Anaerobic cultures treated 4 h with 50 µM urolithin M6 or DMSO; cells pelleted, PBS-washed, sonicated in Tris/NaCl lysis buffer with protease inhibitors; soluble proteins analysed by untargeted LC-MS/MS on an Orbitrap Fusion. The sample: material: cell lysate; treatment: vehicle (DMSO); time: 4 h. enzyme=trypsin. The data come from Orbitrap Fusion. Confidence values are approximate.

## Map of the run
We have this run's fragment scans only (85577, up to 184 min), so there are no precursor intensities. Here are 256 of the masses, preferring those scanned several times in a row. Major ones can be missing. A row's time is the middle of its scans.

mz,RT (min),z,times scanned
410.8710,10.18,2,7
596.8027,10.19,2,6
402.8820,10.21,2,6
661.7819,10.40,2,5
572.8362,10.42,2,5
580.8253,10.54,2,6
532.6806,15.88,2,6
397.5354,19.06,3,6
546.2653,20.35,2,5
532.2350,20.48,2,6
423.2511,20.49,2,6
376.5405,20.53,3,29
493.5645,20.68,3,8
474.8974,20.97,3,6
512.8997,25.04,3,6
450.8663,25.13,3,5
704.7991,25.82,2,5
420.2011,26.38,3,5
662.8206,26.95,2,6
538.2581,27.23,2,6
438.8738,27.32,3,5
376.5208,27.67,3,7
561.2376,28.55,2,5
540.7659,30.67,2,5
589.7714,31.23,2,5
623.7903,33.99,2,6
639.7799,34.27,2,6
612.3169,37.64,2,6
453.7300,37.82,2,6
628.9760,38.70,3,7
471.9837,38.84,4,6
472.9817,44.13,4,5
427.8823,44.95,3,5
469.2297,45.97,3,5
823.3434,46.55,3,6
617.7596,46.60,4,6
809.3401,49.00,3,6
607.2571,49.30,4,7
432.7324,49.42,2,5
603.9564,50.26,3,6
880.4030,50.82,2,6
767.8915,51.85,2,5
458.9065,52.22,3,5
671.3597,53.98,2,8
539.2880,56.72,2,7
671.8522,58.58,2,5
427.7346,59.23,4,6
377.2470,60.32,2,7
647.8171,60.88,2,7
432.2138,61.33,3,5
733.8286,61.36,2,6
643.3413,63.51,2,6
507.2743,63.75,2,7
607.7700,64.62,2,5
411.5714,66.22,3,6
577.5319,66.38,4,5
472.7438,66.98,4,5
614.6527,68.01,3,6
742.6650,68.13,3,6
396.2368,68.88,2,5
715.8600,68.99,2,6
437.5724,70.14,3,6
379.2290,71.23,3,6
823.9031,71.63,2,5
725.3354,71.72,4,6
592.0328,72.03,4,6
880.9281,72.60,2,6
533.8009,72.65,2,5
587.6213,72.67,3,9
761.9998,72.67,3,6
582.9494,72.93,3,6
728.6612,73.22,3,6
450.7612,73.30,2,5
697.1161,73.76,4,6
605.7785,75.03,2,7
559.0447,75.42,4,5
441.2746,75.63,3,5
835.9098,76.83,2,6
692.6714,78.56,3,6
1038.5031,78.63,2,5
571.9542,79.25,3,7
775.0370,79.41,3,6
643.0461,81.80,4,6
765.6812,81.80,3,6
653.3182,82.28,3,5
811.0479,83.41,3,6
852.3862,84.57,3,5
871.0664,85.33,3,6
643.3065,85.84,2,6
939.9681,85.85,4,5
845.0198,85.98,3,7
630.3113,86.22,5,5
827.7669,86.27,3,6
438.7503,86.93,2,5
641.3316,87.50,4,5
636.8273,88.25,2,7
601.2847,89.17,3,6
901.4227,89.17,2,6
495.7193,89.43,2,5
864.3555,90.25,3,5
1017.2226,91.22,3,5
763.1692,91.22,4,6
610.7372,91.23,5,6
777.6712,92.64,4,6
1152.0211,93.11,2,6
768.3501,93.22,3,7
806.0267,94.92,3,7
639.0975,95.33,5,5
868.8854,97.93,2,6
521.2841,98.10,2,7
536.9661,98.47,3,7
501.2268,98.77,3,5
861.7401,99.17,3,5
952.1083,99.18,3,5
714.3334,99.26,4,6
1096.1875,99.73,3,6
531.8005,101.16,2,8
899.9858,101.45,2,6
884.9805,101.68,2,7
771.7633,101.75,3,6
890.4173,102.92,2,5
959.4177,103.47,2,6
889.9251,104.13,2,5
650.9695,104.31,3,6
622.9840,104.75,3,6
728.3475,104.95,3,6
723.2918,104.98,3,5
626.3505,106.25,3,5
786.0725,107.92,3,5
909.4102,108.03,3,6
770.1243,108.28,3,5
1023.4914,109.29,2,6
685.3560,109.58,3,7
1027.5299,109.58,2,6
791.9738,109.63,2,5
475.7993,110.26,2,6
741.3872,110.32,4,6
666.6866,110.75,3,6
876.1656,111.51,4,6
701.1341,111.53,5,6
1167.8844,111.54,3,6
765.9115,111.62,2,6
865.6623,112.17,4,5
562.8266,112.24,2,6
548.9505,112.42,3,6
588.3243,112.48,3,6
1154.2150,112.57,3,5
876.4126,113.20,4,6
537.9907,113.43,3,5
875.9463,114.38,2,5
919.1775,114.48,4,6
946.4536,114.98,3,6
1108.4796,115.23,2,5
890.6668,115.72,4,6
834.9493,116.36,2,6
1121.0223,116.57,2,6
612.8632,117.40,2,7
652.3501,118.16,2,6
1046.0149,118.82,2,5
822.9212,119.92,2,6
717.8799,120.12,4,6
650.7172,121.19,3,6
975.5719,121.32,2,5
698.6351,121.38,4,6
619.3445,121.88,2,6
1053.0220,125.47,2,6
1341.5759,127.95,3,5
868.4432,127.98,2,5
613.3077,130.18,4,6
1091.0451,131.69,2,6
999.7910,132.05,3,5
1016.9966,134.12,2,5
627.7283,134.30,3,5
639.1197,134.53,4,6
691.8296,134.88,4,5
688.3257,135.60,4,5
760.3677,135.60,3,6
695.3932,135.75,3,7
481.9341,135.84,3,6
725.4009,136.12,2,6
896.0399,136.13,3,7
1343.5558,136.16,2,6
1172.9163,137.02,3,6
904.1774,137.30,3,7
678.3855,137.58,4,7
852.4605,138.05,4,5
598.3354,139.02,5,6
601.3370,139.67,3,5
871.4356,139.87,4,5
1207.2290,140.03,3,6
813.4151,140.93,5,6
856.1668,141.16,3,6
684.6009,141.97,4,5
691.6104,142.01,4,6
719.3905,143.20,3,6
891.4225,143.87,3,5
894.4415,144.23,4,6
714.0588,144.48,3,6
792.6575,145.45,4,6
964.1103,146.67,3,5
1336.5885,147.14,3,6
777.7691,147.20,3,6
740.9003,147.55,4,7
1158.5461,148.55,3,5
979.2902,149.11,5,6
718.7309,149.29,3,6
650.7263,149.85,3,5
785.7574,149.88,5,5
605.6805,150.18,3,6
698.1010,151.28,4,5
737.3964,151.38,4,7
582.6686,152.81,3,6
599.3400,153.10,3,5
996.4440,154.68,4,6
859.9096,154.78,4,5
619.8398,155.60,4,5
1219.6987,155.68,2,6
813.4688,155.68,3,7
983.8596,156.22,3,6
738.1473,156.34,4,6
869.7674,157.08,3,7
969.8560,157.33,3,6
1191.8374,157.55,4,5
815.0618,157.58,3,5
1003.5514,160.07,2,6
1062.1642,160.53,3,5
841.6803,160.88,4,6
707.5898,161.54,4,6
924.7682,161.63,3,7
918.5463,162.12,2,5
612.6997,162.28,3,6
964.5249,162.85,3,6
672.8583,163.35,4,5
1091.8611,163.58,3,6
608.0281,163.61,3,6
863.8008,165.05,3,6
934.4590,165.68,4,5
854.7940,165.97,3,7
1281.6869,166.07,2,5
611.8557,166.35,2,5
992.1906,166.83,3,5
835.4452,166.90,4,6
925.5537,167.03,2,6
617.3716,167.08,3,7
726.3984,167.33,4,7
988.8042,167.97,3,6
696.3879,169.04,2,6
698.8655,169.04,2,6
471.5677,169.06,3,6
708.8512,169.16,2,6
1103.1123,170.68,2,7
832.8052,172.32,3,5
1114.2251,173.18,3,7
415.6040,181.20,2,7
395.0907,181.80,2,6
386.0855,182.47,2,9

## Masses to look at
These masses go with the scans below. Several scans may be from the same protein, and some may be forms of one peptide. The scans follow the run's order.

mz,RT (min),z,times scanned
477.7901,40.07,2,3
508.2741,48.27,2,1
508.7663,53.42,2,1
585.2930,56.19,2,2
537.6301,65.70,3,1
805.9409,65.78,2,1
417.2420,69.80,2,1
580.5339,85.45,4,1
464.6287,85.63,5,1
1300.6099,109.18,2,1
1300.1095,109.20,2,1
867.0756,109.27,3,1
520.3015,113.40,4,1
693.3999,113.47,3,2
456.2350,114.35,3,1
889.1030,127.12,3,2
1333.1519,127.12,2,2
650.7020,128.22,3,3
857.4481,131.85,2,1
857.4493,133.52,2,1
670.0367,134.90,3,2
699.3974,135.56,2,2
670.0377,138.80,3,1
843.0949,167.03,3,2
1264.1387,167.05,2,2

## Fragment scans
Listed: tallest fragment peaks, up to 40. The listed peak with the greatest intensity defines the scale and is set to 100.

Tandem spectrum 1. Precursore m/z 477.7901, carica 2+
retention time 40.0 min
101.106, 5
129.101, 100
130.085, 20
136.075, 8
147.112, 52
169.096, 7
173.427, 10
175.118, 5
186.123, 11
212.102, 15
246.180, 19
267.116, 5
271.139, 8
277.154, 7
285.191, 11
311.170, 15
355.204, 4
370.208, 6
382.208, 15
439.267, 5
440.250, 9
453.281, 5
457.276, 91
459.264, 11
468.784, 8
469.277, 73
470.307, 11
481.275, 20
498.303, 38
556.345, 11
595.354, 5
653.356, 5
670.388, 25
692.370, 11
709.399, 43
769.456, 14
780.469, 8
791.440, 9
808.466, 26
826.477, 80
Possible identities:
1) KGVNVPNVK - very strong
Protein: Pyruvate kinase (pyk, A0ABV1D8B3, Enterocloster hominis)
Annotation: a_1 (101.106), y_1-H2O (129.101), y_1-NH3 (130.085), y_1 (147.112), b_2-NH3 (169.096), b_2 (186.123), internal PN (212.102), y_2 (246.180), internal GVN (271.139), b_3 (285.191), internal NVP (311.170), b_7²⁺ (355.204), internal GVNV (370.208), b_4-NH3 (382.208), y_4-H2O (439.267), y_4-NH3 (440.250), y_4 (457.276), precursor-H2O²⁺ (468.784), precursor-NH3²⁺ (469.277), a_5 (470.307), b_5-NH3 (481.275), b_5 (498.303), y_5 (556.345), b_6 (595.354), y_6-NH3 (653.356), y_6 (670.388), b_7-NH3 (692.370), b_7 (709.399), y_7 (769.456), a_8 (780.469), b_8-NH3 (791.440), b_8 (808.466), y_8 (826.477)

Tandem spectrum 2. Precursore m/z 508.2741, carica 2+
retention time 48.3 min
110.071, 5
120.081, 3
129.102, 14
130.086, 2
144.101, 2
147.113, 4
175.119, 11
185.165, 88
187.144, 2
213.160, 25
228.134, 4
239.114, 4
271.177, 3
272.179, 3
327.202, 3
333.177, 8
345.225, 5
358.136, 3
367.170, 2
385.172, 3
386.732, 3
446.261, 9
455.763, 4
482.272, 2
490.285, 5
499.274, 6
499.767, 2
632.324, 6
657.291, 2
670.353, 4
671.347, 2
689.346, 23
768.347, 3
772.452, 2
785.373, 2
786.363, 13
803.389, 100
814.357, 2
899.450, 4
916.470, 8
Possible identities:
1) VINGGELGEK - very strong
Protein: Pyruvate kinase (pyk, A0ABV1D8B3, Enterocloster hominis)
Annotation: y_1-H2O (129.102), y_1-NH3 (130.086), y_1 (147.113), a_2 (185.165), b_2 (213.160), internal IN (228.134), b_3 (327.202), y_3 (333.177), internal NGGE (358.136), y_4 (446.261), precursor-H2O²⁺ (499.274), y_6 (632.324), y_7 (689.346), y_8-H2O (785.373), y_8-NH3 (786.363), y_8 (803.389), y_9-NH3 (899.450), y_9 (916.470)

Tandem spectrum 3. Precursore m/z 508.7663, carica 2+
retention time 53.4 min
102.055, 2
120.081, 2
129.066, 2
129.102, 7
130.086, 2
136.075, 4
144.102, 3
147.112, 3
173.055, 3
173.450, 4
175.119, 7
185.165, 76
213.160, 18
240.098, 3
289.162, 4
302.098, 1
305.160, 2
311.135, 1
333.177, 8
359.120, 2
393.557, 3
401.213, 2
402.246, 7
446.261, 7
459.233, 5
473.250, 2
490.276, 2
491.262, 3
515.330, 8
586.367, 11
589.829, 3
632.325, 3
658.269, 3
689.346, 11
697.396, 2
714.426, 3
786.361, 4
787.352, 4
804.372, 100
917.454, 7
Relative to scan 2, this peptide measures about 0.98 Da heavier. Recurring here: that scan's b_2, y_1, y_3, y_4, y_6 and y_7. Shifted by that mass: scan 2's y_8 to 804.372, y_9 to 917.454.
Possible identities:
1) VIN(deam)GGELGEK - very strong
Protein: Pyruvate kinase (pyk, A0ABV1D8B3, Enterocloster hominis)
Annotation: immonium E (102.055), y_1-H2O (129.102), y_1-NH3 (130.086), y_1 (147.112), internal N(deam)G (173.055), a_2 (185.165), b_2 (213.160), y_3 (333.177), internal N(deam)GGE (359.120), y_4 (446.261), y_9²⁺ (459.233), y_6 (632.325), y_7 (689.346), y_8-H2O (786.361), y_8-NH3 (787.352), y_8 (804.372), y_9 (917.454)

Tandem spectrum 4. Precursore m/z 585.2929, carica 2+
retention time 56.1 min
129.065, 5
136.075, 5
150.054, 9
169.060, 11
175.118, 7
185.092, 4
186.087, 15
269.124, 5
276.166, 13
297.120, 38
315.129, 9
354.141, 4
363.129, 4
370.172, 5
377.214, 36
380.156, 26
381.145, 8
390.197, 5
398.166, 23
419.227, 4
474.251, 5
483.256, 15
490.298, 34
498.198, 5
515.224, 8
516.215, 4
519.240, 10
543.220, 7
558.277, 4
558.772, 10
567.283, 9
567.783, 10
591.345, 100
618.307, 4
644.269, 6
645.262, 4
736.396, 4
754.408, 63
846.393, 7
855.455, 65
Possible identities:
1) EGQTYTLTTR - very strong
Protein: Pyruvate kinase (pyk, A0ABV1D8B3, Enterocloster hominis)
Annotation: immonium Y (136.075), b_2-H2O (169.060), y_1 (175.118), internal GQ (186.087), y_2 (276.166), b_3-H2O (297.120), b_3 (315.129), y_3 (377.214), b_4-H2O (398.166), y_7-H2O²⁺ (419.227), y_8-H2O²⁺ (483.256), y_4 (490.298), y_5 (591.345), y_6-H2O (736.396), y_6 (754.408), y_7 (855.455)

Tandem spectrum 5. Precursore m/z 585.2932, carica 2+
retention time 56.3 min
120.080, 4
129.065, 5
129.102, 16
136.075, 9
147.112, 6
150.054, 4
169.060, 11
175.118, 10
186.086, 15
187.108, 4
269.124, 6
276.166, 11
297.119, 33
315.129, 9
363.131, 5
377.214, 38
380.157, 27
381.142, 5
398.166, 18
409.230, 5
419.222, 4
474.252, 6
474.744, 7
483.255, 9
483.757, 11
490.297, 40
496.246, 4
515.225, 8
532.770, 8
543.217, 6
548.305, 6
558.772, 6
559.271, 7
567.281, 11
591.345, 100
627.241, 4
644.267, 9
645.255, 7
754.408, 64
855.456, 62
Same precursor as scan 4 and at about the same time. The peaks in common include scan 4's b_3, y_1, y_2, y_3, y_4, y_5, y_6 and y_7.
Possible identities:
1) EGQTYTLTTR - very strong
Protein: Pyruvate kinase (pyk, A0ABV1D8B3, Enterocloster hominis)
Annotation: immonium Y (136.075), b_2-H2O (169.060), y_1 (175.118), internal GQ (186.086), y_2 (276.166), b_3-H2O (297.119), b_3 (315.129), y_3 (377.214), b_4-H2O (398.166), y_7-H2O²⁺ (419.222), y_8-H2O²⁺ (483.255), y_8-H2O²⁺ 13C (483.757), y_4 (490.297), y_5 (591.345), y_6 (754.408), y_7 (855.456)

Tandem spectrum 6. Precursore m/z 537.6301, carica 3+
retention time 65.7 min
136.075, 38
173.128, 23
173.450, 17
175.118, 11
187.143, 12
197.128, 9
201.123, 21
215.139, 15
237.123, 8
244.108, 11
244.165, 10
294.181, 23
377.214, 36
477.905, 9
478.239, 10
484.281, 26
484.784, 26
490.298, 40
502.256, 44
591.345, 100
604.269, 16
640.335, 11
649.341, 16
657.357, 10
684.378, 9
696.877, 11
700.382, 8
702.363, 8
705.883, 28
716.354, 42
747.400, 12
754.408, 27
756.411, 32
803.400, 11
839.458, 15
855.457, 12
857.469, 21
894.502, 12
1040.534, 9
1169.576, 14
Compared with scan 5, the neutral mass is about 441.30 Da heavier. Shared peaks include that scan's y_1, y_3, y_4, y_5, y_6 and y_7.
Possible identities:
1) VTLKEGQTYTLTTR - very strong
Protein: Pyruvate kinase (pyk, A0ABV1D8B3, Enterocloster hominis)
Annotation: immonium Y (136.075), a_2 (173.128), y_1 (175.118), internal TL-CO (187.143), internal TL-H2O (197.128), b_2 (201.123), internal TL (215.139), y_3 (377.214), y_4 (490.298), b_9-NH3²⁺ (502.256), y_5 (591.345), y_11-H2O²⁺ (640.335), y_11²⁺ (649.341), y_12-H2O²⁺ (696.877), y_12²⁺ (705.883), y_13-H2O²⁺ (747.400), y_6 (754.408), b_8-H2O (839.458), y_7 (855.457), b_8 (857.469), y_9 (1040.534), y_10 (1169.576)

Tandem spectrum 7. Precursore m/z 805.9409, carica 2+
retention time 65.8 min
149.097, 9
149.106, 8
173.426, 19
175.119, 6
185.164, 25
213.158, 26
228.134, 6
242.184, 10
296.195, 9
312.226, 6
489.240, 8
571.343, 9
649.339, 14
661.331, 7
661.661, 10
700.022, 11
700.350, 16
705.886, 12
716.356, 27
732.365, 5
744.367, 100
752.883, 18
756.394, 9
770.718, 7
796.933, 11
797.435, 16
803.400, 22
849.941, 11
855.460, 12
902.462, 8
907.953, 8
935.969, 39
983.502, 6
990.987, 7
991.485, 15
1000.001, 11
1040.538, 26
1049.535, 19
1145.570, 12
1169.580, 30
The same neutral mass as scan 6, at another charge and at about the same time. Recurring here: that scan's y_1, y_7, y_9, y_10, y_11²⁺ and y_12²⁺.
Possible identities:
1) VTLKEGQTYTLTTR - very strong
Protein: Pyruvate kinase (pyk, A0ABV1D8B3, Enterocloster hominis)
Annotation: y_1 (175.119), b_3-H2O (296.195), b_5 (571.343), y_11²⁺ (649.339), y_12²⁺ (705.886), y_13²⁺ (756.394), precursor-H2O²⁺ (796.933), precursor-NH3²⁺ (797.435), y_7 (855.460), y_8 (983.502), y_9 (1040.538), y_10 (1169.580)

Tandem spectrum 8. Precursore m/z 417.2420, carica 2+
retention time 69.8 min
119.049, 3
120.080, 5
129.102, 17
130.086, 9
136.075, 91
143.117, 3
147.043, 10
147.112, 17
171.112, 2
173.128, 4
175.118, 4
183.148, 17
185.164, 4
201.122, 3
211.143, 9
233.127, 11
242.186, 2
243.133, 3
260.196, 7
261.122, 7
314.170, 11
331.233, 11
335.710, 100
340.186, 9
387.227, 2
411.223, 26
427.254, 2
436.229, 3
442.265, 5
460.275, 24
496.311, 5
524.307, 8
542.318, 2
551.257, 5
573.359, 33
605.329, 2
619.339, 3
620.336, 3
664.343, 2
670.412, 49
Possible identities:
1) YPIEALK - very strong
Protein: a variant or close relative of Pyruvate kinase (pyk, A0ABV1D8B3, Enterocloster hominis)
Annotation: y_1-H2O (129.102), y_1-NH3 (130.086), immonium Y (136.075), y_1 (147.112), internal PI-CO (183.148), internal PI (211.143), a_2 (233.127), y_2-H2O (242.186), internal IE (243.133), y_2 (260.196), b_2 (261.122), internal IEA (314.170), y_3 (331.233), y_6²⁺ (335.710), internal PIE (340.186), internal PIEA (411.223), internal IEAL (427.254), y_4-H2O (442.265), y_4 (460.275), internal PIEAL (524.307), y_5 (573.359), y_6 (670.412)

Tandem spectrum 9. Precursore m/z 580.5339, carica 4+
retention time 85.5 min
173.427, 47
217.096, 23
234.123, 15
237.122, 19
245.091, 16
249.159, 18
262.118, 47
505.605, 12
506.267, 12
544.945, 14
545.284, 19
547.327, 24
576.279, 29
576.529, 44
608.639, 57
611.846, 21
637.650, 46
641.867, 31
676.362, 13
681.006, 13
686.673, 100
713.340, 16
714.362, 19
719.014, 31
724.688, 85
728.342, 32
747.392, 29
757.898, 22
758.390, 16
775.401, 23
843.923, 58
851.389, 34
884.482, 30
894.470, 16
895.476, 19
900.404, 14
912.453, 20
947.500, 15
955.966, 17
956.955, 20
Possible identities:
1) FNFSHGDYEEHQGRLELLK - very strong
Protein: Pyruvate kinase (pyk, A0ABV1D8B3, Enterocloster hominis)
Annotation: a_2 (234.123), b_2-NH3 (245.091), b_2 (262.118), y_12³⁺ (505.605), y_9²⁺ (547.327), precursor-NH3⁴⁺ (576.279), precursor-NH3⁴⁺ 13C (576.529), y_15³⁺ (608.639), y_10²⁺ (611.846), y_16³⁺ (637.650), y_11²⁺ (676.362), y_17³⁺ (686.673), y_18³⁺ (724.688), y_12²⁺ (757.898), y_14²⁺ (843.923), b_15-H2O²⁺ (900.404), y_15²⁺ (912.453), y_16²⁺ (955.966)

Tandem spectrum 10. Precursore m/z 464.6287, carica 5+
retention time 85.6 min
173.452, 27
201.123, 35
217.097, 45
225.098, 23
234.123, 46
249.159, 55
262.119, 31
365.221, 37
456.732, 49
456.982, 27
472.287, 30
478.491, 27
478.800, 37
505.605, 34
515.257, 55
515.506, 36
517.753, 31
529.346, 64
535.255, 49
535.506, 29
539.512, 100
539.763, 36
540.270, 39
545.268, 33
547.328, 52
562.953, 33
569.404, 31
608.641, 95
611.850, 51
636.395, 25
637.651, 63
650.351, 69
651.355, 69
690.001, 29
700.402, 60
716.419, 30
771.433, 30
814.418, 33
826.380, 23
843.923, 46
Same neutral mass as scan 9, at another charge and at about the same time. Recurring here: that scan's b_2, y_9²⁺, y_10²⁺, y_12³⁺, y_14²⁺, y_15³⁺ and y_16³⁺.
Possible identities:
1) FNFSHGDYEEHQGRLELLK - strong
Protein: Pyruvate kinase (pyk, A0ABV1D8B3, Enterocloster hominis)
Annotation: a_2 (234.123), b_2 (262.119), y_9³⁺ (365.221), y_8²⁺ (478.800), y_12³⁺ (505.605), y_9²⁺ (547.328), y_14³⁺ (562.953), y_15³⁺ (608.641), y_10²⁺ (611.850), y_16³⁺ (637.651), y_14²⁺ (843.923)

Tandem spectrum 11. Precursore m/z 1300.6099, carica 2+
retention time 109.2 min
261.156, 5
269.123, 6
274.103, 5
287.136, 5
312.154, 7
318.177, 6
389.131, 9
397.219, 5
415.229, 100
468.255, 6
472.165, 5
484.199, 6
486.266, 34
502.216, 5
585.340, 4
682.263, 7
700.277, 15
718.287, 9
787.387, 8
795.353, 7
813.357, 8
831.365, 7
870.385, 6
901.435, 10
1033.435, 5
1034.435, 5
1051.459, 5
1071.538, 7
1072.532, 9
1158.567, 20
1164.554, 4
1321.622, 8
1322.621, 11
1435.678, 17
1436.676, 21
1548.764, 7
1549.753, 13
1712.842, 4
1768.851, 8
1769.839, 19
Possible identities:
1) EVTGDDTIGYINYSGLNSDVAPGNK isolated at M+1 - strong
Protein: a variant or close relative of Pyruvate kinase (pyk, A0ABV1D8B3, Enterocloster hominis)
Annotation: y_2 (261.156), internal PGN (269.123), internal TGD (274.103), b_3-H2O (312.154), y_3 (318.177), internal TGDD (389.131), y_4-H2O (397.219), y_4 (415.229), b_5-H2O (484.199), y_5 (486.266), b_5 (502.216), y_6 (585.340), b_7-H2O (700.277), b_7 (718.287), y_8 (787.387), b_8-H2O (813.357), b_8 (831.365), b_9-H2O (870.385), y_9 (901.435), b_10-H2O (1033.435), b_10-H2O 13C (1034.435), b_10 (1051.459), y_11 (1071.538), y_11 13C (1072.532), y_12 (1158.567), b_11 (1164.554), y_13 (1321.622), y_13 13C (1322.621), y_14 (1435.678), y_14 13C (1436.676), y_15 (1548.764), y_17 (1768.851)

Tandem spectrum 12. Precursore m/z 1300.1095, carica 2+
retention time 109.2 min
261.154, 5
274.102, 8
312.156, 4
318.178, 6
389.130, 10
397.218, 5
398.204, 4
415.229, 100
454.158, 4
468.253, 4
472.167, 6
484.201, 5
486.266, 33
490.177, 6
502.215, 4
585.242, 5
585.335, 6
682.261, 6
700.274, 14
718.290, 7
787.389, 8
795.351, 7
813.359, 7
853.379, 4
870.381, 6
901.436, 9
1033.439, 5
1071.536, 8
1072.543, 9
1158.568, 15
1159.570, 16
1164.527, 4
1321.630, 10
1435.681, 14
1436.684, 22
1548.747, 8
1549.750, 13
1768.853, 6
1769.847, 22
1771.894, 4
Possible identities:
1) EVTGDDTIGYINYSGLNSDVAPGNK - very strong
Protein: a variant or close relative of Pyruvate kinase (pyk, A0ABV1D8B3, Enterocloster hominis)
Annotation: y_2 (261.154), internal TGD (274.102), b_3-H2O (312.156), y_3 (318.178), internal TGDD (389.130), y_4-H2O (397.218), y_4-NH3 (398.204), y_4 (415.229), b_5-H2O (484.201), y_5 (486.266), b_5 (502.215), y_6 (585.335), b_7-H2O (700.274), b_7 (718.290), y_8 (787.389), b_8-H2O (813.359), b_9-H2O (870.381), y_9 (901.436), b_10-H2O (1033.439), y_11 (1071.536), y_11 13C (1072.543), y_12 (1158.568), y_12 13C (1159.570), b_11 (1164.527), y_13 (1321.630), y_14 (1435.681), y_14 13C (1436.684), y_15 (1548.747), y_15 13C (1549.750), y_17 (1768.853)

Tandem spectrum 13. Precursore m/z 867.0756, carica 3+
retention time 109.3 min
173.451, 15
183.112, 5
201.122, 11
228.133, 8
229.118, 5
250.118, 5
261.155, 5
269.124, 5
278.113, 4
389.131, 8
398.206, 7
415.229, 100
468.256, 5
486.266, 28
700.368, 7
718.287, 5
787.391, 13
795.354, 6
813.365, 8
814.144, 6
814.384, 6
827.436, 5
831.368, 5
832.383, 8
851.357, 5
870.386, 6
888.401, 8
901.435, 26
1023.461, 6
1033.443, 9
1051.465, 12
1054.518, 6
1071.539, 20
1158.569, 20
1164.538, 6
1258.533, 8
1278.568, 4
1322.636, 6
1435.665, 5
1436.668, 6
The same neutral mass as scan 12, in a different charge state and at about the same time. The peaks in common include scan 12's y_2, y_4, y_5, y_8, y_9, y_11, y_12 and y_14.
Possible identities:
1) EVTGDDTIGYINYSGLNSDVAPGNK - very strong
Protein: a variant or close relative of Pyruvate kinase (pyk, A0ABV1D8B3, Enterocloster hominis)
Annotation: a_2 (201.122), internal IN (228.133), b_2 (229.118), internal NY-CO (250.118), y_2 (261.155), internal PGN (269.124), internal NY (278.113), internal TGDD (389.131), y_4-NH3 (398.206), y_4 (415.229), y_5 (486.266), b_7 (718.287), y_8 (787.391), b_8-H2O (813.365), b_8 (831.368), b_9-H2O (870.386), b_9 (888.401), y_9 (901.435), b_10-H2O (1033.443), y_11-NH3 (1054.518), y_11 (1071.539), y_12 (1158.569), b_11 (1164.538), y_14 (1435.665), y_14 13C (1436.668)

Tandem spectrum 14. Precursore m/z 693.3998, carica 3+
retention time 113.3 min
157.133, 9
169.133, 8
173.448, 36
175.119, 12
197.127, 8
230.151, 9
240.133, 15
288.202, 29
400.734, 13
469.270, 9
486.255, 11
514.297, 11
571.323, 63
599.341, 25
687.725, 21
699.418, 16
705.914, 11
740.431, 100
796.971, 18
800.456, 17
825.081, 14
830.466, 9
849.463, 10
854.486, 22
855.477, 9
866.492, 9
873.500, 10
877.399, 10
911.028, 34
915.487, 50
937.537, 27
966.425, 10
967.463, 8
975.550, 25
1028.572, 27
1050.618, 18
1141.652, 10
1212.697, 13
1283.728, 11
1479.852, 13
Possible identities:
1) KELDIPVAALLDTKGPEIR - very strong
Protein: Pyruvate kinase (pyk, A0ABV1D8B3, Enterocloster hominis)
Annotation: internal PV-CO (169.133), y_1 (175.119), internal PV (197.127), a_2 (230.151), b_2-H2O (240.133), y_2 (288.202), y_7²⁺ (400.734), b_9²⁺ (469.270), b_4 (486.255), y_4 (514.297), y_5 (571.323), b_5 (599.341), precursor-NH3³⁺ (687.725), y_6 (699.418), y_14²⁺ (740.431), y_15²⁺ (796.971), y_7 (800.456), b_8-NH3 (849.463), y_16²⁺ (854.486), b_8 (866.492), y_17²⁺ (911.028), y_8 (915.487), b_9 (937.537), y_18²⁺ (975.550), y_9 (1028.572), b_10 (1050.618), y_10 (1141.652), y_11 (1212.697), y_12 (1283.728), y_14 (1479.852)

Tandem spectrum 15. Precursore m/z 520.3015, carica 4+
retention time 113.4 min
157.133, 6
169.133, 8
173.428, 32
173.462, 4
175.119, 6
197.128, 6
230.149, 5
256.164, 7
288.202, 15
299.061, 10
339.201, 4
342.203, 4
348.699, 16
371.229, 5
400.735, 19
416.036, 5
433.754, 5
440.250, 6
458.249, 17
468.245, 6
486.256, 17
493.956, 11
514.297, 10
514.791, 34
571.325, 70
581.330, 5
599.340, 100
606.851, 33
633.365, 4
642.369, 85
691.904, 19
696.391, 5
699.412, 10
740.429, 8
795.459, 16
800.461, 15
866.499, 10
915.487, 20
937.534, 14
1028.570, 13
Same neutral mass as scan 14, in a different charge state and at about the same time. Shared peaks include scan 14's y_4, y_5, y_6, y_7, y_7²⁺, y_8, y_9 and y_14²⁺.
Possible identities:
1) KELDIPVAALLDTKGPEIR - very strong
Protein: Pyruvate kinase (pyk, A0ABV1D8B3, Enterocloster hominis)
Annotation: internal PV-CO (169.133), y_1 (175.119), internal PV (197.128), a_2 (230.149), internal AAL (256.164), y_2 (288.202), internal PVAA (339.201), internal LDI (342.203), b_6²⁺ (348.699), b_3 (371.229), y_7²⁺ (400.735), b_8²⁺ (433.754), y_8²⁺ (458.249), b_4-H2O (468.245), b_4 (486.256), y_14³⁺ (493.956), y_4 (514.297), y_9²⁺ (514.791), y_5 (571.325), b_5-H2O (581.330), b_5 (599.340), y_11²⁺ (606.851), y_12-H2O²⁺ (633.365), y_12²⁺ (642.369), y_13²⁺ (691.904), b_6 (696.391), y_6 (699.412), y_14²⁺ (740.429), b_7 (795.459), y_7 (800.461), b_8 (866.499), y_8 (915.487), b_9 (937.534), y_9 (1028.570)

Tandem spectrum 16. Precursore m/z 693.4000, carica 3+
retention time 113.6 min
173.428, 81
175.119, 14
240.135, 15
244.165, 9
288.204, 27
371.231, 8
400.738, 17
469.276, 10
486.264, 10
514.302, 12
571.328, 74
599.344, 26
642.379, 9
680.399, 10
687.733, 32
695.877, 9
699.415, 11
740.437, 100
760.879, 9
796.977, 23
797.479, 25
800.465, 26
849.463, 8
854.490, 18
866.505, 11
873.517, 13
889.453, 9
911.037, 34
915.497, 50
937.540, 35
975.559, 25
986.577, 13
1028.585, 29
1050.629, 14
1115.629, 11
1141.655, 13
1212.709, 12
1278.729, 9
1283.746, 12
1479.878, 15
The same precursor as scan 14 and at about the same time. The peaks in common include scan 14's y_11, y_12, y_14, y_14²⁺, y_15²⁺, y_16²⁺, y_17²⁺ and y_18²⁺.
Possible identities:
1) KELDIPVAALLDTKGPEIR - very strong
Protein: Pyruvate kinase (pyk, A0ABV1D8B3, Enterocloster hominis)
Annotation: y_1 (175.119), b_2-H2O (240.135), y_2 (288.204), b_3 (371.231), y_7²⁺ (400.738), b_9²⁺ (469.276), b_4 (486.264), y_4 (514.302), y_5 (571.328), b_5 (599.344), y_12²⁺ (642.379), precursor-NH3³⁺ (687.733), y_6 (699.415), y_14²⁺ (740.437), y_15²⁺ (796.977), y_15²⁺ 13C (797.479), y_7 (800.465), b_8-NH3 (849.463), y_16²⁺ (854.490), b_8 (866.505), y_17²⁺ (911.037), y_8 (915.497), b_9 (937.540), y_18²⁺ (975.559), y_9 (1028.585), b_10 (1050.629), y_10 (1141.655), y_11 (1212.709), b_12 (1278.729), y_12 (1283.746), y_14 (1479.878)

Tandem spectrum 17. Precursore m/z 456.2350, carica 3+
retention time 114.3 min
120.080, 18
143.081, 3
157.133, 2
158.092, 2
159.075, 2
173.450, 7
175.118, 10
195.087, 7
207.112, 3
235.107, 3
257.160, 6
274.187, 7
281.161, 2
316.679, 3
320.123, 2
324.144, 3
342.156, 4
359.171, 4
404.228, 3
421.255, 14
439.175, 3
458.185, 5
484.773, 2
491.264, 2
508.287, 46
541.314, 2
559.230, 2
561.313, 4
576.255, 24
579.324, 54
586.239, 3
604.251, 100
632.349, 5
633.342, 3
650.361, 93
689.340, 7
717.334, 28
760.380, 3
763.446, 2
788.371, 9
Possible identities:
1) HGFDFIAASFVR - very strong
Protein: a variant or close relative of Pyruvate kinase (pyk, A0ABV1D8B3, Enterocloster hominis)
Annotation: immonium F (120.080), internal AA (143.081), y_1-NH3 (158.092), internal AS (159.075), y_1 (175.118), b_2 (195.087), internal SF-CO (207.112), internal SF (235.107), y_2-NH3 (257.160), y_2 (274.187), y_5-H2O²⁺ (281.161), y_6-H2O²⁺ (316.679), internal GFD (320.123), b_3-H2O (324.144), b_3 (342.156), b_6²⁺ (359.171), y_3-NH3 (404.228), y_3 (421.255), b_4-H2O (439.175), y_4-NH3 (491.264), y_4 (508.287), y_5-H2O (561.313), a_5 (576.255), y_5 (579.324), b_5-H2O (586.239), b_5 (604.251), y_6-H2O (632.349), y_6 (650.361), a_6 (689.340), b_6 (717.334), a_7 (760.380), y_7 (763.446), b_7 (788.371)

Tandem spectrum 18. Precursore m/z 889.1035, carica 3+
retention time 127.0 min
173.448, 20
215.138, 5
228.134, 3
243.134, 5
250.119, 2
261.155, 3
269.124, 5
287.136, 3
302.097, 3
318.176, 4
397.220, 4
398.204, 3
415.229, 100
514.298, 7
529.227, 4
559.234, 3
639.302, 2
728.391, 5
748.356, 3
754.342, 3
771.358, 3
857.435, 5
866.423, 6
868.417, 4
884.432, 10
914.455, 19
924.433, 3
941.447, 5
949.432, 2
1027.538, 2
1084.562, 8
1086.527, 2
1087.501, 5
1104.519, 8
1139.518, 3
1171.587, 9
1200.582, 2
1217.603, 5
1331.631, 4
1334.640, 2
Possible identities:
1) ELIGDENIGYINYSGLGEDVVPGNK - very strong
Protein: Pyruvate kinase (pyk, A0ABV1D8B3, Enterocloster hominis)
Annotation: a_2 (215.138), internal NI (228.134), b_2 (243.134), y_2 (261.155), internal PGN (269.124), internal GDE (302.097), y_3 (318.176), y_4-H2O (397.220), y_4-NH3 (398.204), y_4 (415.229), y_5 (514.298), b_6-H2O (639.302), y_7 (728.391), b_7 (771.358), y_8 (857.435), b_8-H2O (866.423), b_8 (884.432), y_9 (914.455), b_9-NH3 (924.433), b_9 (941.447), y_10 (1027.538), y_11 (1084.562), b_10-NH3 (1087.501), b_10 (1104.519), y_12 (1171.587), b_11-NH3 (1200.582), b_11 (1217.603), b_12 (1331.631)

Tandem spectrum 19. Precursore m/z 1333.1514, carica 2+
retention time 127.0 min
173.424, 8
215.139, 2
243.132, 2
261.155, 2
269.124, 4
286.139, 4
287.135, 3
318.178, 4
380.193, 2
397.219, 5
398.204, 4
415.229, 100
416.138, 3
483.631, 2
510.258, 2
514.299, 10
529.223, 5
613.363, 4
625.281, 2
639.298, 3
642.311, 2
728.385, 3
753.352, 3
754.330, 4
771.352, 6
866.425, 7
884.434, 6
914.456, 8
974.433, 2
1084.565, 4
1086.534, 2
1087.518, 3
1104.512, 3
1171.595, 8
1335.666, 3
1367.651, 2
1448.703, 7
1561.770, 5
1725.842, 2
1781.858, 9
Same neutral mass as scan 18, in a different charge state and at about the same time. The peaks in common include that scan's y_2, y_3, y_4, y_5, y_7, y_9, y_11 and y_12.
Possible identities:
1) ELIGDENIGYINYSGLGEDVVPGNK - very strong
Protein: Pyruvate kinase (pyk, A0ABV1D8B3, Enterocloster hominis)
Annotation: a_2 (215.139), b_2 (243.132), y_2 (261.155), internal PGN (269.124), internal IGD (286.139), y_3 (318.178), y_4-H2O (397.219), y_4-NH3 (398.204), y_4 (415.229), internal GDEN (416.138), b_5-H2O (510.258), y_5 (514.299), y_6 (613.363), b_6-H2O (639.298), y_7 (728.385), b_7-H2O (753.352), b_7-NH3 (754.330), b_7 (771.352), b_8-H2O (866.425), b_8 (884.434), y_9 (914.456), y_11 (1084.565), b_10 (1104.512), y_12 (1171.595), y_14 (1448.703), y_15 (1561.770), y_17 (1781.858)

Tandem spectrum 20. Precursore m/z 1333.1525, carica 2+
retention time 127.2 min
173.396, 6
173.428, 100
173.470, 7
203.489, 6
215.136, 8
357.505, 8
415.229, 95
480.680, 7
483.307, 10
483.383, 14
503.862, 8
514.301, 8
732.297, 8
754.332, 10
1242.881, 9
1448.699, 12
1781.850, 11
Same precursor as scan 19 and at about the same time. The peaks in common include that scan's y_4, y_5, y_14 and y_17.
Possible identities:
1) ELIGDENIGYINYSGLGEDVVPGNK - weak
Protein: Pyruvate kinase (pyk, A0ABV1D8B3, Enterocloster hominis), if the peptide is right
Annotation: a_2 (215.136), y_4 (415.229), y_5 (514.301), b_7-NH3 (754.332), y_14 (1448.699), y_17 (1781.850)

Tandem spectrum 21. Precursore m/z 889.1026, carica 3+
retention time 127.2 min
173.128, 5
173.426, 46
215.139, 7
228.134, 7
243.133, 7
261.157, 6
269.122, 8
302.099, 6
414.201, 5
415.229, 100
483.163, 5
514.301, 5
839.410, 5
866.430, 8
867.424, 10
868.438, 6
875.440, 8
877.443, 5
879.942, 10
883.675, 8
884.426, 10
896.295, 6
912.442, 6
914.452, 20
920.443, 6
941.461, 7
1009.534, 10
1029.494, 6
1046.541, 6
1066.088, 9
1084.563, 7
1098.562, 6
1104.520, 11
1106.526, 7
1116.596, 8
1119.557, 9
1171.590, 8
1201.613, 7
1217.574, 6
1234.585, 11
Same neutral mass as scan 19, at another charge and at about the same time. Shared peaks include scan 19's b_8, b_10, y_2, y_4, y_5, y_9, y_11 and y_12.
Possible identities:
1) ELIGDENIGYINYSGLGEDVVPGNK - strong
Protein: Pyruvate kinase (pyk, A0ABV1D8B3, Enterocloster hominis)
Annotation: a_2 (215.139), internal NI (228.134), b_2 (243.133), y_2 (261.157), internal PGN (269.122), internal GDE (302.099), internal ENIG (414.201), y_4 (415.229), y_5 (514.301), y_8-H2O (839.410), b_8-H2O (866.430), b_8-NH3 (867.424), b_8 (884.426), y_9 (914.452), b_9 (941.461), y_10-H2O (1009.534), y_11 (1084.563), b_10 (1104.520), y_12 (1171.590)

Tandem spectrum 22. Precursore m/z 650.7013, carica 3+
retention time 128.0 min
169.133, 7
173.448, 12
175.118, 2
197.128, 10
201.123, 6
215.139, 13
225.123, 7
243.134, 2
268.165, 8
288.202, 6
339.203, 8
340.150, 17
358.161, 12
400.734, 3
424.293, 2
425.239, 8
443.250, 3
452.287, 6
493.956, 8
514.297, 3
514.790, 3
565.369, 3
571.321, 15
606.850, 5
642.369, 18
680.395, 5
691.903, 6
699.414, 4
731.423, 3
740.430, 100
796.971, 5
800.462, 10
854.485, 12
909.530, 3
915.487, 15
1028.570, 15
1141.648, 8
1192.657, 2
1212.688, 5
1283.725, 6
Relative to scan 15, the neutral mass is about 128.09 Da lighter. Recurring here: that scan's y_7²⁺, y_8, y_9, y_9²⁺, y_11²⁺, y_12²⁺, y_13²⁺ and y_14²⁺. Shifted by that mass: that scan's b_3 to 243.134 (b_2 here), b_4 to 358.161 (b_3 here).
Possible identities:
1) ELDIPVAALLDTKGPEIR - very strong
Protein: Pyruvate kinase (pyk, A0ABV1D8B3, Enterocloster hominis)
Annotation: internal PV-CO (169.133), y_1 (175.118), internal PV (197.128), a_2 (215.139), b_2-H2O (225.123), b_2 (243.134), internal PVA (268.165), y_2 (288.202), internal PVAA (339.203), b_3-H2O (340.150), b_3 (358.161), y_7²⁺ (400.734), internal DIPV (425.239), internal LLDT (443.250), internal PVAAL (452.287), y_4 (514.297), y_9²⁺ (514.790), internal PVAALL (565.369), y_5 (571.321), y_11²⁺ (606.850), y_12²⁺ (642.369), y_13²⁺ (691.903), y_6 (699.414), y_14-H2O²⁺ (731.423), y_14²⁺ (740.430), y_15²⁺ (796.971), y_7 (800.462), y_16²⁺ (854.485), y_8 (915.487), y_9 (1028.570), y_10 (1141.648), y_11 (1212.688), y_12 (1283.725)

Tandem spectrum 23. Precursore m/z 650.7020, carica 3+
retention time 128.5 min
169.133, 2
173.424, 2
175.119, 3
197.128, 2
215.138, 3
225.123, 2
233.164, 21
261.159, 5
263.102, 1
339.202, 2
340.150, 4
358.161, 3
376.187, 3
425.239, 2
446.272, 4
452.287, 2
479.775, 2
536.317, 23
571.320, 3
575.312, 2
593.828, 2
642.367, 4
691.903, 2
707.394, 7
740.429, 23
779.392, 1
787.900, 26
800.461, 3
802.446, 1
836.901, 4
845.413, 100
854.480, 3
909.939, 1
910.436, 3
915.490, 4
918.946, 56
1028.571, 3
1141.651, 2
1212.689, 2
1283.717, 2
The same precursor as scan 22. The peaks in common include scan 22's y_9, y_10, y_11, y_12, y_12²⁺, y_13²⁺, y_14²⁺ and y_16²⁺.
Possible identities:
1) ELDIPVAALLDTKGPEIR - very strong
Protein: Pyruvate kinase (pyk, A0ABV1D8B3, Enterocloster hominis)
Annotation: y_1 (175.119), a_2 (215.138), b_2-H2O (225.123), b_3-H2O (340.150), b_3 (358.161), y_5 (571.320), y_12²⁺ (642.367), y_13²⁺ (691.903), y_14²⁺ (740.429), y_7 (800.461), y_16²⁺ (854.480), y_8 (915.490), y_9 (1028.571), y_10 (1141.651), y_11 (1212.689), y_12 (1283.717)

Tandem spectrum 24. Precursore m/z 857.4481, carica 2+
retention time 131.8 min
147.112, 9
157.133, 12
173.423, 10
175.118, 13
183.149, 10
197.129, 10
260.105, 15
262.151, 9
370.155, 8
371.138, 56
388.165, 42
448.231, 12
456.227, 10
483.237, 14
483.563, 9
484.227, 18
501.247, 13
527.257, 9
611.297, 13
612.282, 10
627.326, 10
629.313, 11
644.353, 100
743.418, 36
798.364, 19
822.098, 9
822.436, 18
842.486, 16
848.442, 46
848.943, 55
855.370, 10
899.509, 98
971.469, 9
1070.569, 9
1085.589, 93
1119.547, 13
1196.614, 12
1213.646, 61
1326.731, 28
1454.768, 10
Possible identities:
1) QMQLQWGVVPVWSR - weak
2) QMQIQWGVVPVWSR - weak
Leucine and isoleucine cannot be told apart here.
Protein: a variant or close relative of Pyruvate kinase (pyk, A0ABV1D8B3, Enterocloster hominis)
Annotation for the first candidate: y_1 (175.118), internal VP (197.129), b_2 (260.105), y_2 (262.151), b_3-H2O (370.155), b_3-NH3 (371.138), b_3 (388.165), y_3 (448.231), b_4-H2O (483.237), b_4-NH3 (484.227), b_4 (501.247), b_5-H2O (611.297), b_5-NH3 (612.282), y_5-NH3 (627.326), b_5 (629.313), y_5 (644.353), y_6 (743.418), b_6-NH3 (798.364), y_7 (842.486), precursor-H2O²⁺ (848.442), precursor-NH3²⁺ (848.943), b_7-NH3 (855.370), y_8 (899.509), b_8 (971.469), y_9 (1085.589), y_10-NH3 (1196.614), y_10 (1213.646), y_11 (1326.731)

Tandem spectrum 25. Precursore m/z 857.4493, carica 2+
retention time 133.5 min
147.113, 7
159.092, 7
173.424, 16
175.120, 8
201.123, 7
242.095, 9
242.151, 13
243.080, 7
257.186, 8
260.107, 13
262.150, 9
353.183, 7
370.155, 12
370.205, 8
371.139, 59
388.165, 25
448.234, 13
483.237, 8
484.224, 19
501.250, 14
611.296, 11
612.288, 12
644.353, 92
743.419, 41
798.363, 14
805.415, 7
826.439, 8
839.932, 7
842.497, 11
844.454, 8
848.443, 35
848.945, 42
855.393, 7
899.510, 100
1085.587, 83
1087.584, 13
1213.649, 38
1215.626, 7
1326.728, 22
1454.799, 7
Possible identities:
1) QMQLQWGVVPVWSR - weak
2) QMQIQWGVVPVWSR - weak
Leucine and isoleucine cannot be told apart here.
Protein: a variant or close relative of Pyruvate kinase (pyk, A0ABV1D8B3, Enterocloster hominis)
Annotation for the first candidate: immonium W (159.092), y_1 (175.120), b_2-H2O (242.095), internal QL (242.151), b_2-NH3 (243.080), b_2 (260.107), y_2 (262.150), b_3-H2O (370.155), b_3-NH3 (371.139), b_3 (388.165), y_3 (448.234), b_4-H2O (483.237), b_4-NH3 (484.224), b_4 (501.250), b_5-H2O (611.296), b_5-NH3 (612.288), y_5 (644.353), y_6 (743.419), b_6-NH3 (798.363), y_7 (842.497), precursor-H2O²⁺ (848.443), precursor-NH3²⁺ (848.945), b_7-NH3 (855.393), y_8 (899.510), y_9 (1085.587), y_10 (1213.649), y_11 (1326.728), y_12 (1454.799)

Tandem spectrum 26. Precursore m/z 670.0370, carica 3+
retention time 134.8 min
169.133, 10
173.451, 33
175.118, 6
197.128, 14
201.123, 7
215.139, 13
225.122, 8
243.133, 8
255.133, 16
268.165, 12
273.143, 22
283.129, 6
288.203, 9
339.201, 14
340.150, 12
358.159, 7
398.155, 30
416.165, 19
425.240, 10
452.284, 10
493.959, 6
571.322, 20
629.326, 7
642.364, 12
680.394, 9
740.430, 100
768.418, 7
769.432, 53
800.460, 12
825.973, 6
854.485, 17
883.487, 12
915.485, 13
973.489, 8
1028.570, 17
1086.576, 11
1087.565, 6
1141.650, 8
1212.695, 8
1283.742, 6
Possible identities: no confident match

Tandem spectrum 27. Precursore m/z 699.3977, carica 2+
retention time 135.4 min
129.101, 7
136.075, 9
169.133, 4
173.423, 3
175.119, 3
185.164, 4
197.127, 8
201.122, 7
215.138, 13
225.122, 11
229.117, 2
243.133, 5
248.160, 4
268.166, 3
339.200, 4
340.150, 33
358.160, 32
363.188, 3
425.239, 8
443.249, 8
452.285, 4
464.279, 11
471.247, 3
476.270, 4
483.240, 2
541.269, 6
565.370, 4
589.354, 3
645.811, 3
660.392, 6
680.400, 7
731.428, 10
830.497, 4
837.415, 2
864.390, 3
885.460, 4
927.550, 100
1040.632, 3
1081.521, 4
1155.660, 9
Against scan 22, this peptide measures about 552.30 Da lighter. Shared peaks include scan 22's b_2 and b_3. Moved by the same mass: that scan's y_7 to 248.160 (y_2 here), y_8 to 363.188 (y_3 here), y_9 to 476.270 (y_4 here), y_10 to 589.354 (y_5 here), y_11 to 660.392 (y_6 here).
Possible identities:
1) ELDIPVAALLDTK - very strong
Protein: Pyruvate kinase (pyk, A0ABV1D8B3, Enterocloster hominis)
Annotation: y_1-H2O (129.101), internal PV-CO (169.133), internal PV (197.127), internal LD-CO (201.122), a_2 (215.138), b_2-H2O (225.122), internal LD (229.117), b_2 (243.133), y_2 (248.160), internal PVA (268.166), internal PVAA (339.200), b_3-H2O (340.150), b_3 (358.160), y_3 (363.188), internal DIPV (425.239), a_4 (443.249), internal PVAAL (452.285), y_9²⁺ (464.279), b_4 (471.247), y_4 (476.270), internal PVAALL (565.370), y_5 (589.354), y_6 (660.392), y_7 (731.428), y_8 (830.497), y_9 (927.550), y_10 (1040.632), y_11 (1155.660)

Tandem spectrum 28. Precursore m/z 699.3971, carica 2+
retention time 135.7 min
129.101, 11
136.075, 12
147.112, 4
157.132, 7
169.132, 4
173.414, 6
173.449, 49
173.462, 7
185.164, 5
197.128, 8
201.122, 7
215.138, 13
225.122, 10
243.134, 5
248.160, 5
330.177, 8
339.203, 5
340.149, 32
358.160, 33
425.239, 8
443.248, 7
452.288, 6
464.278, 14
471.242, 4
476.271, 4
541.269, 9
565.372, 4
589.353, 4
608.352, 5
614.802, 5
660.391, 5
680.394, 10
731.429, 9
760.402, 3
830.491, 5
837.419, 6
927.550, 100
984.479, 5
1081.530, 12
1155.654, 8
The same precursor as scan 27 and at about the same time. The peaks in common include scan 27's y_4, y_5, y_6, y_7, y_8, y_9, y_9²⁺ and y_11.
Possible identities:
1) ELDIPVAALLDTK - very strong
Protein: Pyruvate kinase (pyk, A0ABV1D8B3, Enterocloster hominis)
Annotation: y_1-H2O (129.101), y_1 (147.112), internal PV-CO (169.132), internal PV (197.128), a_2 (215.138), b_2-H2O (225.122), b_2 (243.134), y_2 (248.160), internal PVAA (339.203), b_3-H2O (340.149), b_3 (358.160), internal DIPV (425.239), a_4 (443.248), internal PVAAL (452.288), y_9²⁺ (464.278), b_4 (471.242), y_4 (476.271), internal PVAALL (565.372), y_5 (589.353), y_6 (660.391), y_7 (731.429), y_8 (830.491), y_9 (927.550), y_11 (1155.654)

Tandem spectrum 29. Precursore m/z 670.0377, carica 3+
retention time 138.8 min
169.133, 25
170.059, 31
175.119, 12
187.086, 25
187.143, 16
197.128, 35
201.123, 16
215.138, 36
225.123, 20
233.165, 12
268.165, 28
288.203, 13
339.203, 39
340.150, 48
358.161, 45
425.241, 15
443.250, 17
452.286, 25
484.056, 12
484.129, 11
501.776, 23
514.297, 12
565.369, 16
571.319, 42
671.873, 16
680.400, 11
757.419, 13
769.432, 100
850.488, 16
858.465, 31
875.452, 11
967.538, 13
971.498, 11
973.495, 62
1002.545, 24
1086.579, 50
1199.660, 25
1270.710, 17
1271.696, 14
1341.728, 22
Relative to scan 23, this peptide measures about 58.01 Da heavier. The peaks in common include that scan's b_3, y_1 and y_5. Shifted by that mass: that scan's y_7 to 858.465, y_8 to 973.495, y_9 to 1086.579, y_10 to 1199.660, y_12 to 1341.728.
Possible identities:
1) ELDIPVAALLDTK(cm)GPEIR - moderate
Protein: Pyruvate kinase (pyk, A0ABV1D8B3, Enterocloster hominis), if the peptide is right
Annotation: internal PV-CO (169.133), y_1 (175.119), internal PV (197.128), a_2 (215.138), b_2-H2O (225.123), internal PVA (268.165), y_2 (288.203), internal PVAA (339.203), b_3-H2O (340.150), b_3 (358.161), internal DIPV (425.241), internal LLDT (443.250), internal PVAAL (452.286), y_4 (514.297), internal PVAALL (565.369), y_5 (571.319), y_6 (757.419), y_14²⁺ (769.432), y_7 (858.465), y_8 (973.495), y_9 (1086.579), y_10 (1199.660), y_12 (1341.728)

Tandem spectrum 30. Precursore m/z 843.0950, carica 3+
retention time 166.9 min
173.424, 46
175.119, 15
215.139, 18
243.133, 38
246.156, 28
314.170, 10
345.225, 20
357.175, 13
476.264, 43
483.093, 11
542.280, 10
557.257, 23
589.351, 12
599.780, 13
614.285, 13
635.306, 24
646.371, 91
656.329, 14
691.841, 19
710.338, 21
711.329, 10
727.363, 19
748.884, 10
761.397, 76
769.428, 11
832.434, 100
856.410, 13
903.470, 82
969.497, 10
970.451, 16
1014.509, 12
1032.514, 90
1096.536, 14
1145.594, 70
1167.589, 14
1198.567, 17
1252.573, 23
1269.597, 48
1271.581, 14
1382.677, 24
Possible identities:
1) IENAEGIENLDAIIEAADGIMVAR - very strong
Protein: a variant or close relative of Pyruvate kinase (pyk, A0ABV1D8B3, Enterocloster hominis)
Annotation: y_1 (175.119), a_2 (215.139), b_2 (243.133), y_2 (246.156), internal IEA (314.170), y_3 (345.225), b_3 (357.175), y_4 (476.264), b_5 (557.257), y_5 (589.351), y_6 (646.371), b_7-NH3 (710.338), b_7 (727.363), y_7 (761.397), y_8 (832.434), b_8 (856.410), y_9 (903.470), b_9 (970.451), y_10-H2O (1014.509), y_10 (1032.514), y_11 (1145.594), b_11 (1198.567), b_12-NH3 (1252.573), b_12 (1269.597), b_13 (1382.677)

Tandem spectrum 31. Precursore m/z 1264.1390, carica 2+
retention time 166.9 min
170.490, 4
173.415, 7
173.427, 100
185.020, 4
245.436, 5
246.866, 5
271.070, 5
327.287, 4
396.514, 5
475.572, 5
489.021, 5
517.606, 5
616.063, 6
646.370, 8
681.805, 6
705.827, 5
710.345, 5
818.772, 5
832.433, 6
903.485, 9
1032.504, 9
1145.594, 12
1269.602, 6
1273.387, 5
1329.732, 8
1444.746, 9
Same neutral mass as scan 30, at another charge and at about the same time. The peaks in common include scan 30's b_12, y_6, y_8, y_9, y_10 and y_11.
Possible identities:
1) IENAEGIENLDAIIEAADGIMVAR - strong
Protein: a variant or close relative of Pyruvate kinase (pyk, A0ABV1D8B3, Enterocloster hominis)
Annotation: y_6 (646.370), b_7-NH3 (710.345), y_8 (832.433), y_9 (903.485), y_10 (1032.504), y_11 (1145.594), b_12 (1269.602), y_13 (1329.732), y_14 (1444.746)

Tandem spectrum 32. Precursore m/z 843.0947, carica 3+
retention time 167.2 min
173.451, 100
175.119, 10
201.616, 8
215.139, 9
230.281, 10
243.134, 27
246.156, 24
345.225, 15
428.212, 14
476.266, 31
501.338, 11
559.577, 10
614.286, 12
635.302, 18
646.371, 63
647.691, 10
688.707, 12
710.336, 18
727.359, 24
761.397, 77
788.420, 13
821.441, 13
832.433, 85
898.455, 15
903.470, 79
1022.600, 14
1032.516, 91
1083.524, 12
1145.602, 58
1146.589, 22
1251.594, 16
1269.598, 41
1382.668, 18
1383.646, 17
Same precursor as scan 30 and at about the same time. Recurring here: that scan's y_3, y_4, y_6, y_7, y_8, y_9, y_10 and y_11.
Possible identities:
1) IENAEGIENLDAIIEAADGIMVAR - very strong
Protein: a variant or close relative of Pyruvate kinase (pyk, A0ABV1D8B3, Enterocloster hominis)
Annotation: y_1 (175.119), a_2 (215.139), b_2 (243.134), y_2 (246.156), y_3 (345.225), b_4 (428.212), y_4 (476.266), b_6 (614.286), y_6 (646.371), b_7-NH3 (710.336), b_7 (727.359), y_7 (761.397), y_8 (832.433), y_9 (903.470), y_10 (1032.516), b_10 (1083.524), y_11 (1145.602), b_12-H2O (1251.594), b_12 (1269.598), b_13 (1382.668)

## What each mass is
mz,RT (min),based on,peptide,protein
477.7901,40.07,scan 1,KGVNVPNVK,pyk
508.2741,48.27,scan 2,VINGGELGEK,pyk
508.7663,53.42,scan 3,VIN(deam)GGELGEK,pyk
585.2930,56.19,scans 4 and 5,EGQTYTLTTR,pyk
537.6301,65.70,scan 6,VTLKEGQTYTLTTR,pyk
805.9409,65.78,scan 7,VTLKEGQTYTLTTR,pyk
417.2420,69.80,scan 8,YPIEALK,a variant or close relative of pyk
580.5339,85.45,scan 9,FNFSHGDYEEHQGRLELLK,pyk
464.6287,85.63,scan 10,FNFSHGDYEEHQGRLELLK,pyk
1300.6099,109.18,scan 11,EVTGDDTIGYINYSGLNSDVAPGNK isolated at M+1,a variant or close relative of pyk
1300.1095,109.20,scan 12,EVTGDDTIGYINYSGLNSDVAPGNK,a variant or close relative of pyk
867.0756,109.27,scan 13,EVTGDDTIGYINYSGLNSDVAPGNK,a variant or close relative of pyk
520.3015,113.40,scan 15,KELDIPVAALLDTKGPEIR,pyk
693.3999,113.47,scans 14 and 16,KELDIPVAALLDTKGPEIR,pyk
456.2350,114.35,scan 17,HGFDFIAASFVR,a variant or close relative of pyk
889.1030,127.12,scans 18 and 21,ELIGDENIGYINYSGLGEDVVPGNK,pyk
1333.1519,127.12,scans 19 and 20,ELIGDENIGYINYSGLGEDVVPGNK,pyk
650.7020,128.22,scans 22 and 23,ELDIPVAALLDTKGPEIR,pyk
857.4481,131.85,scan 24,QMQLQWGVVPVWSR (I or L uncertain),a variant or close relative of pyk
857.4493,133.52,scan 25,QMQLQWGVVPVWSR (I or L uncertain),a variant or close relative of pyk
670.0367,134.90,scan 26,unknown,-
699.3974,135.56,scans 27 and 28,ELDIPVAALLDTK,pyk
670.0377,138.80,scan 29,ELDIPVAALLDTK(cm)GPEIR (uncertain),"pyk, if the peptide is right"
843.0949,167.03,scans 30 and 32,IENAEGIENLDAIIEAADGIMVAR,a variant or close relative of pyk
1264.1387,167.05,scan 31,IENAEGIENLDAIIEAADGIMVAR,a variant or close relative of pyk

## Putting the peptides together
- Scans 1, 2, 3, 4, 5, 6, 7, 8, 9, 10, 11, 12, 13, 14, 15, 16, 17, 18, 19, 21, 22, 23, 24, 25, 27, 28, 30, 31 and 32: 14 peptides of Pyruvate kinase (pyk, A0ABV1D8B3, Enterocloster hominis) or of its close relatives. Scans 20 and 29 may belong here too.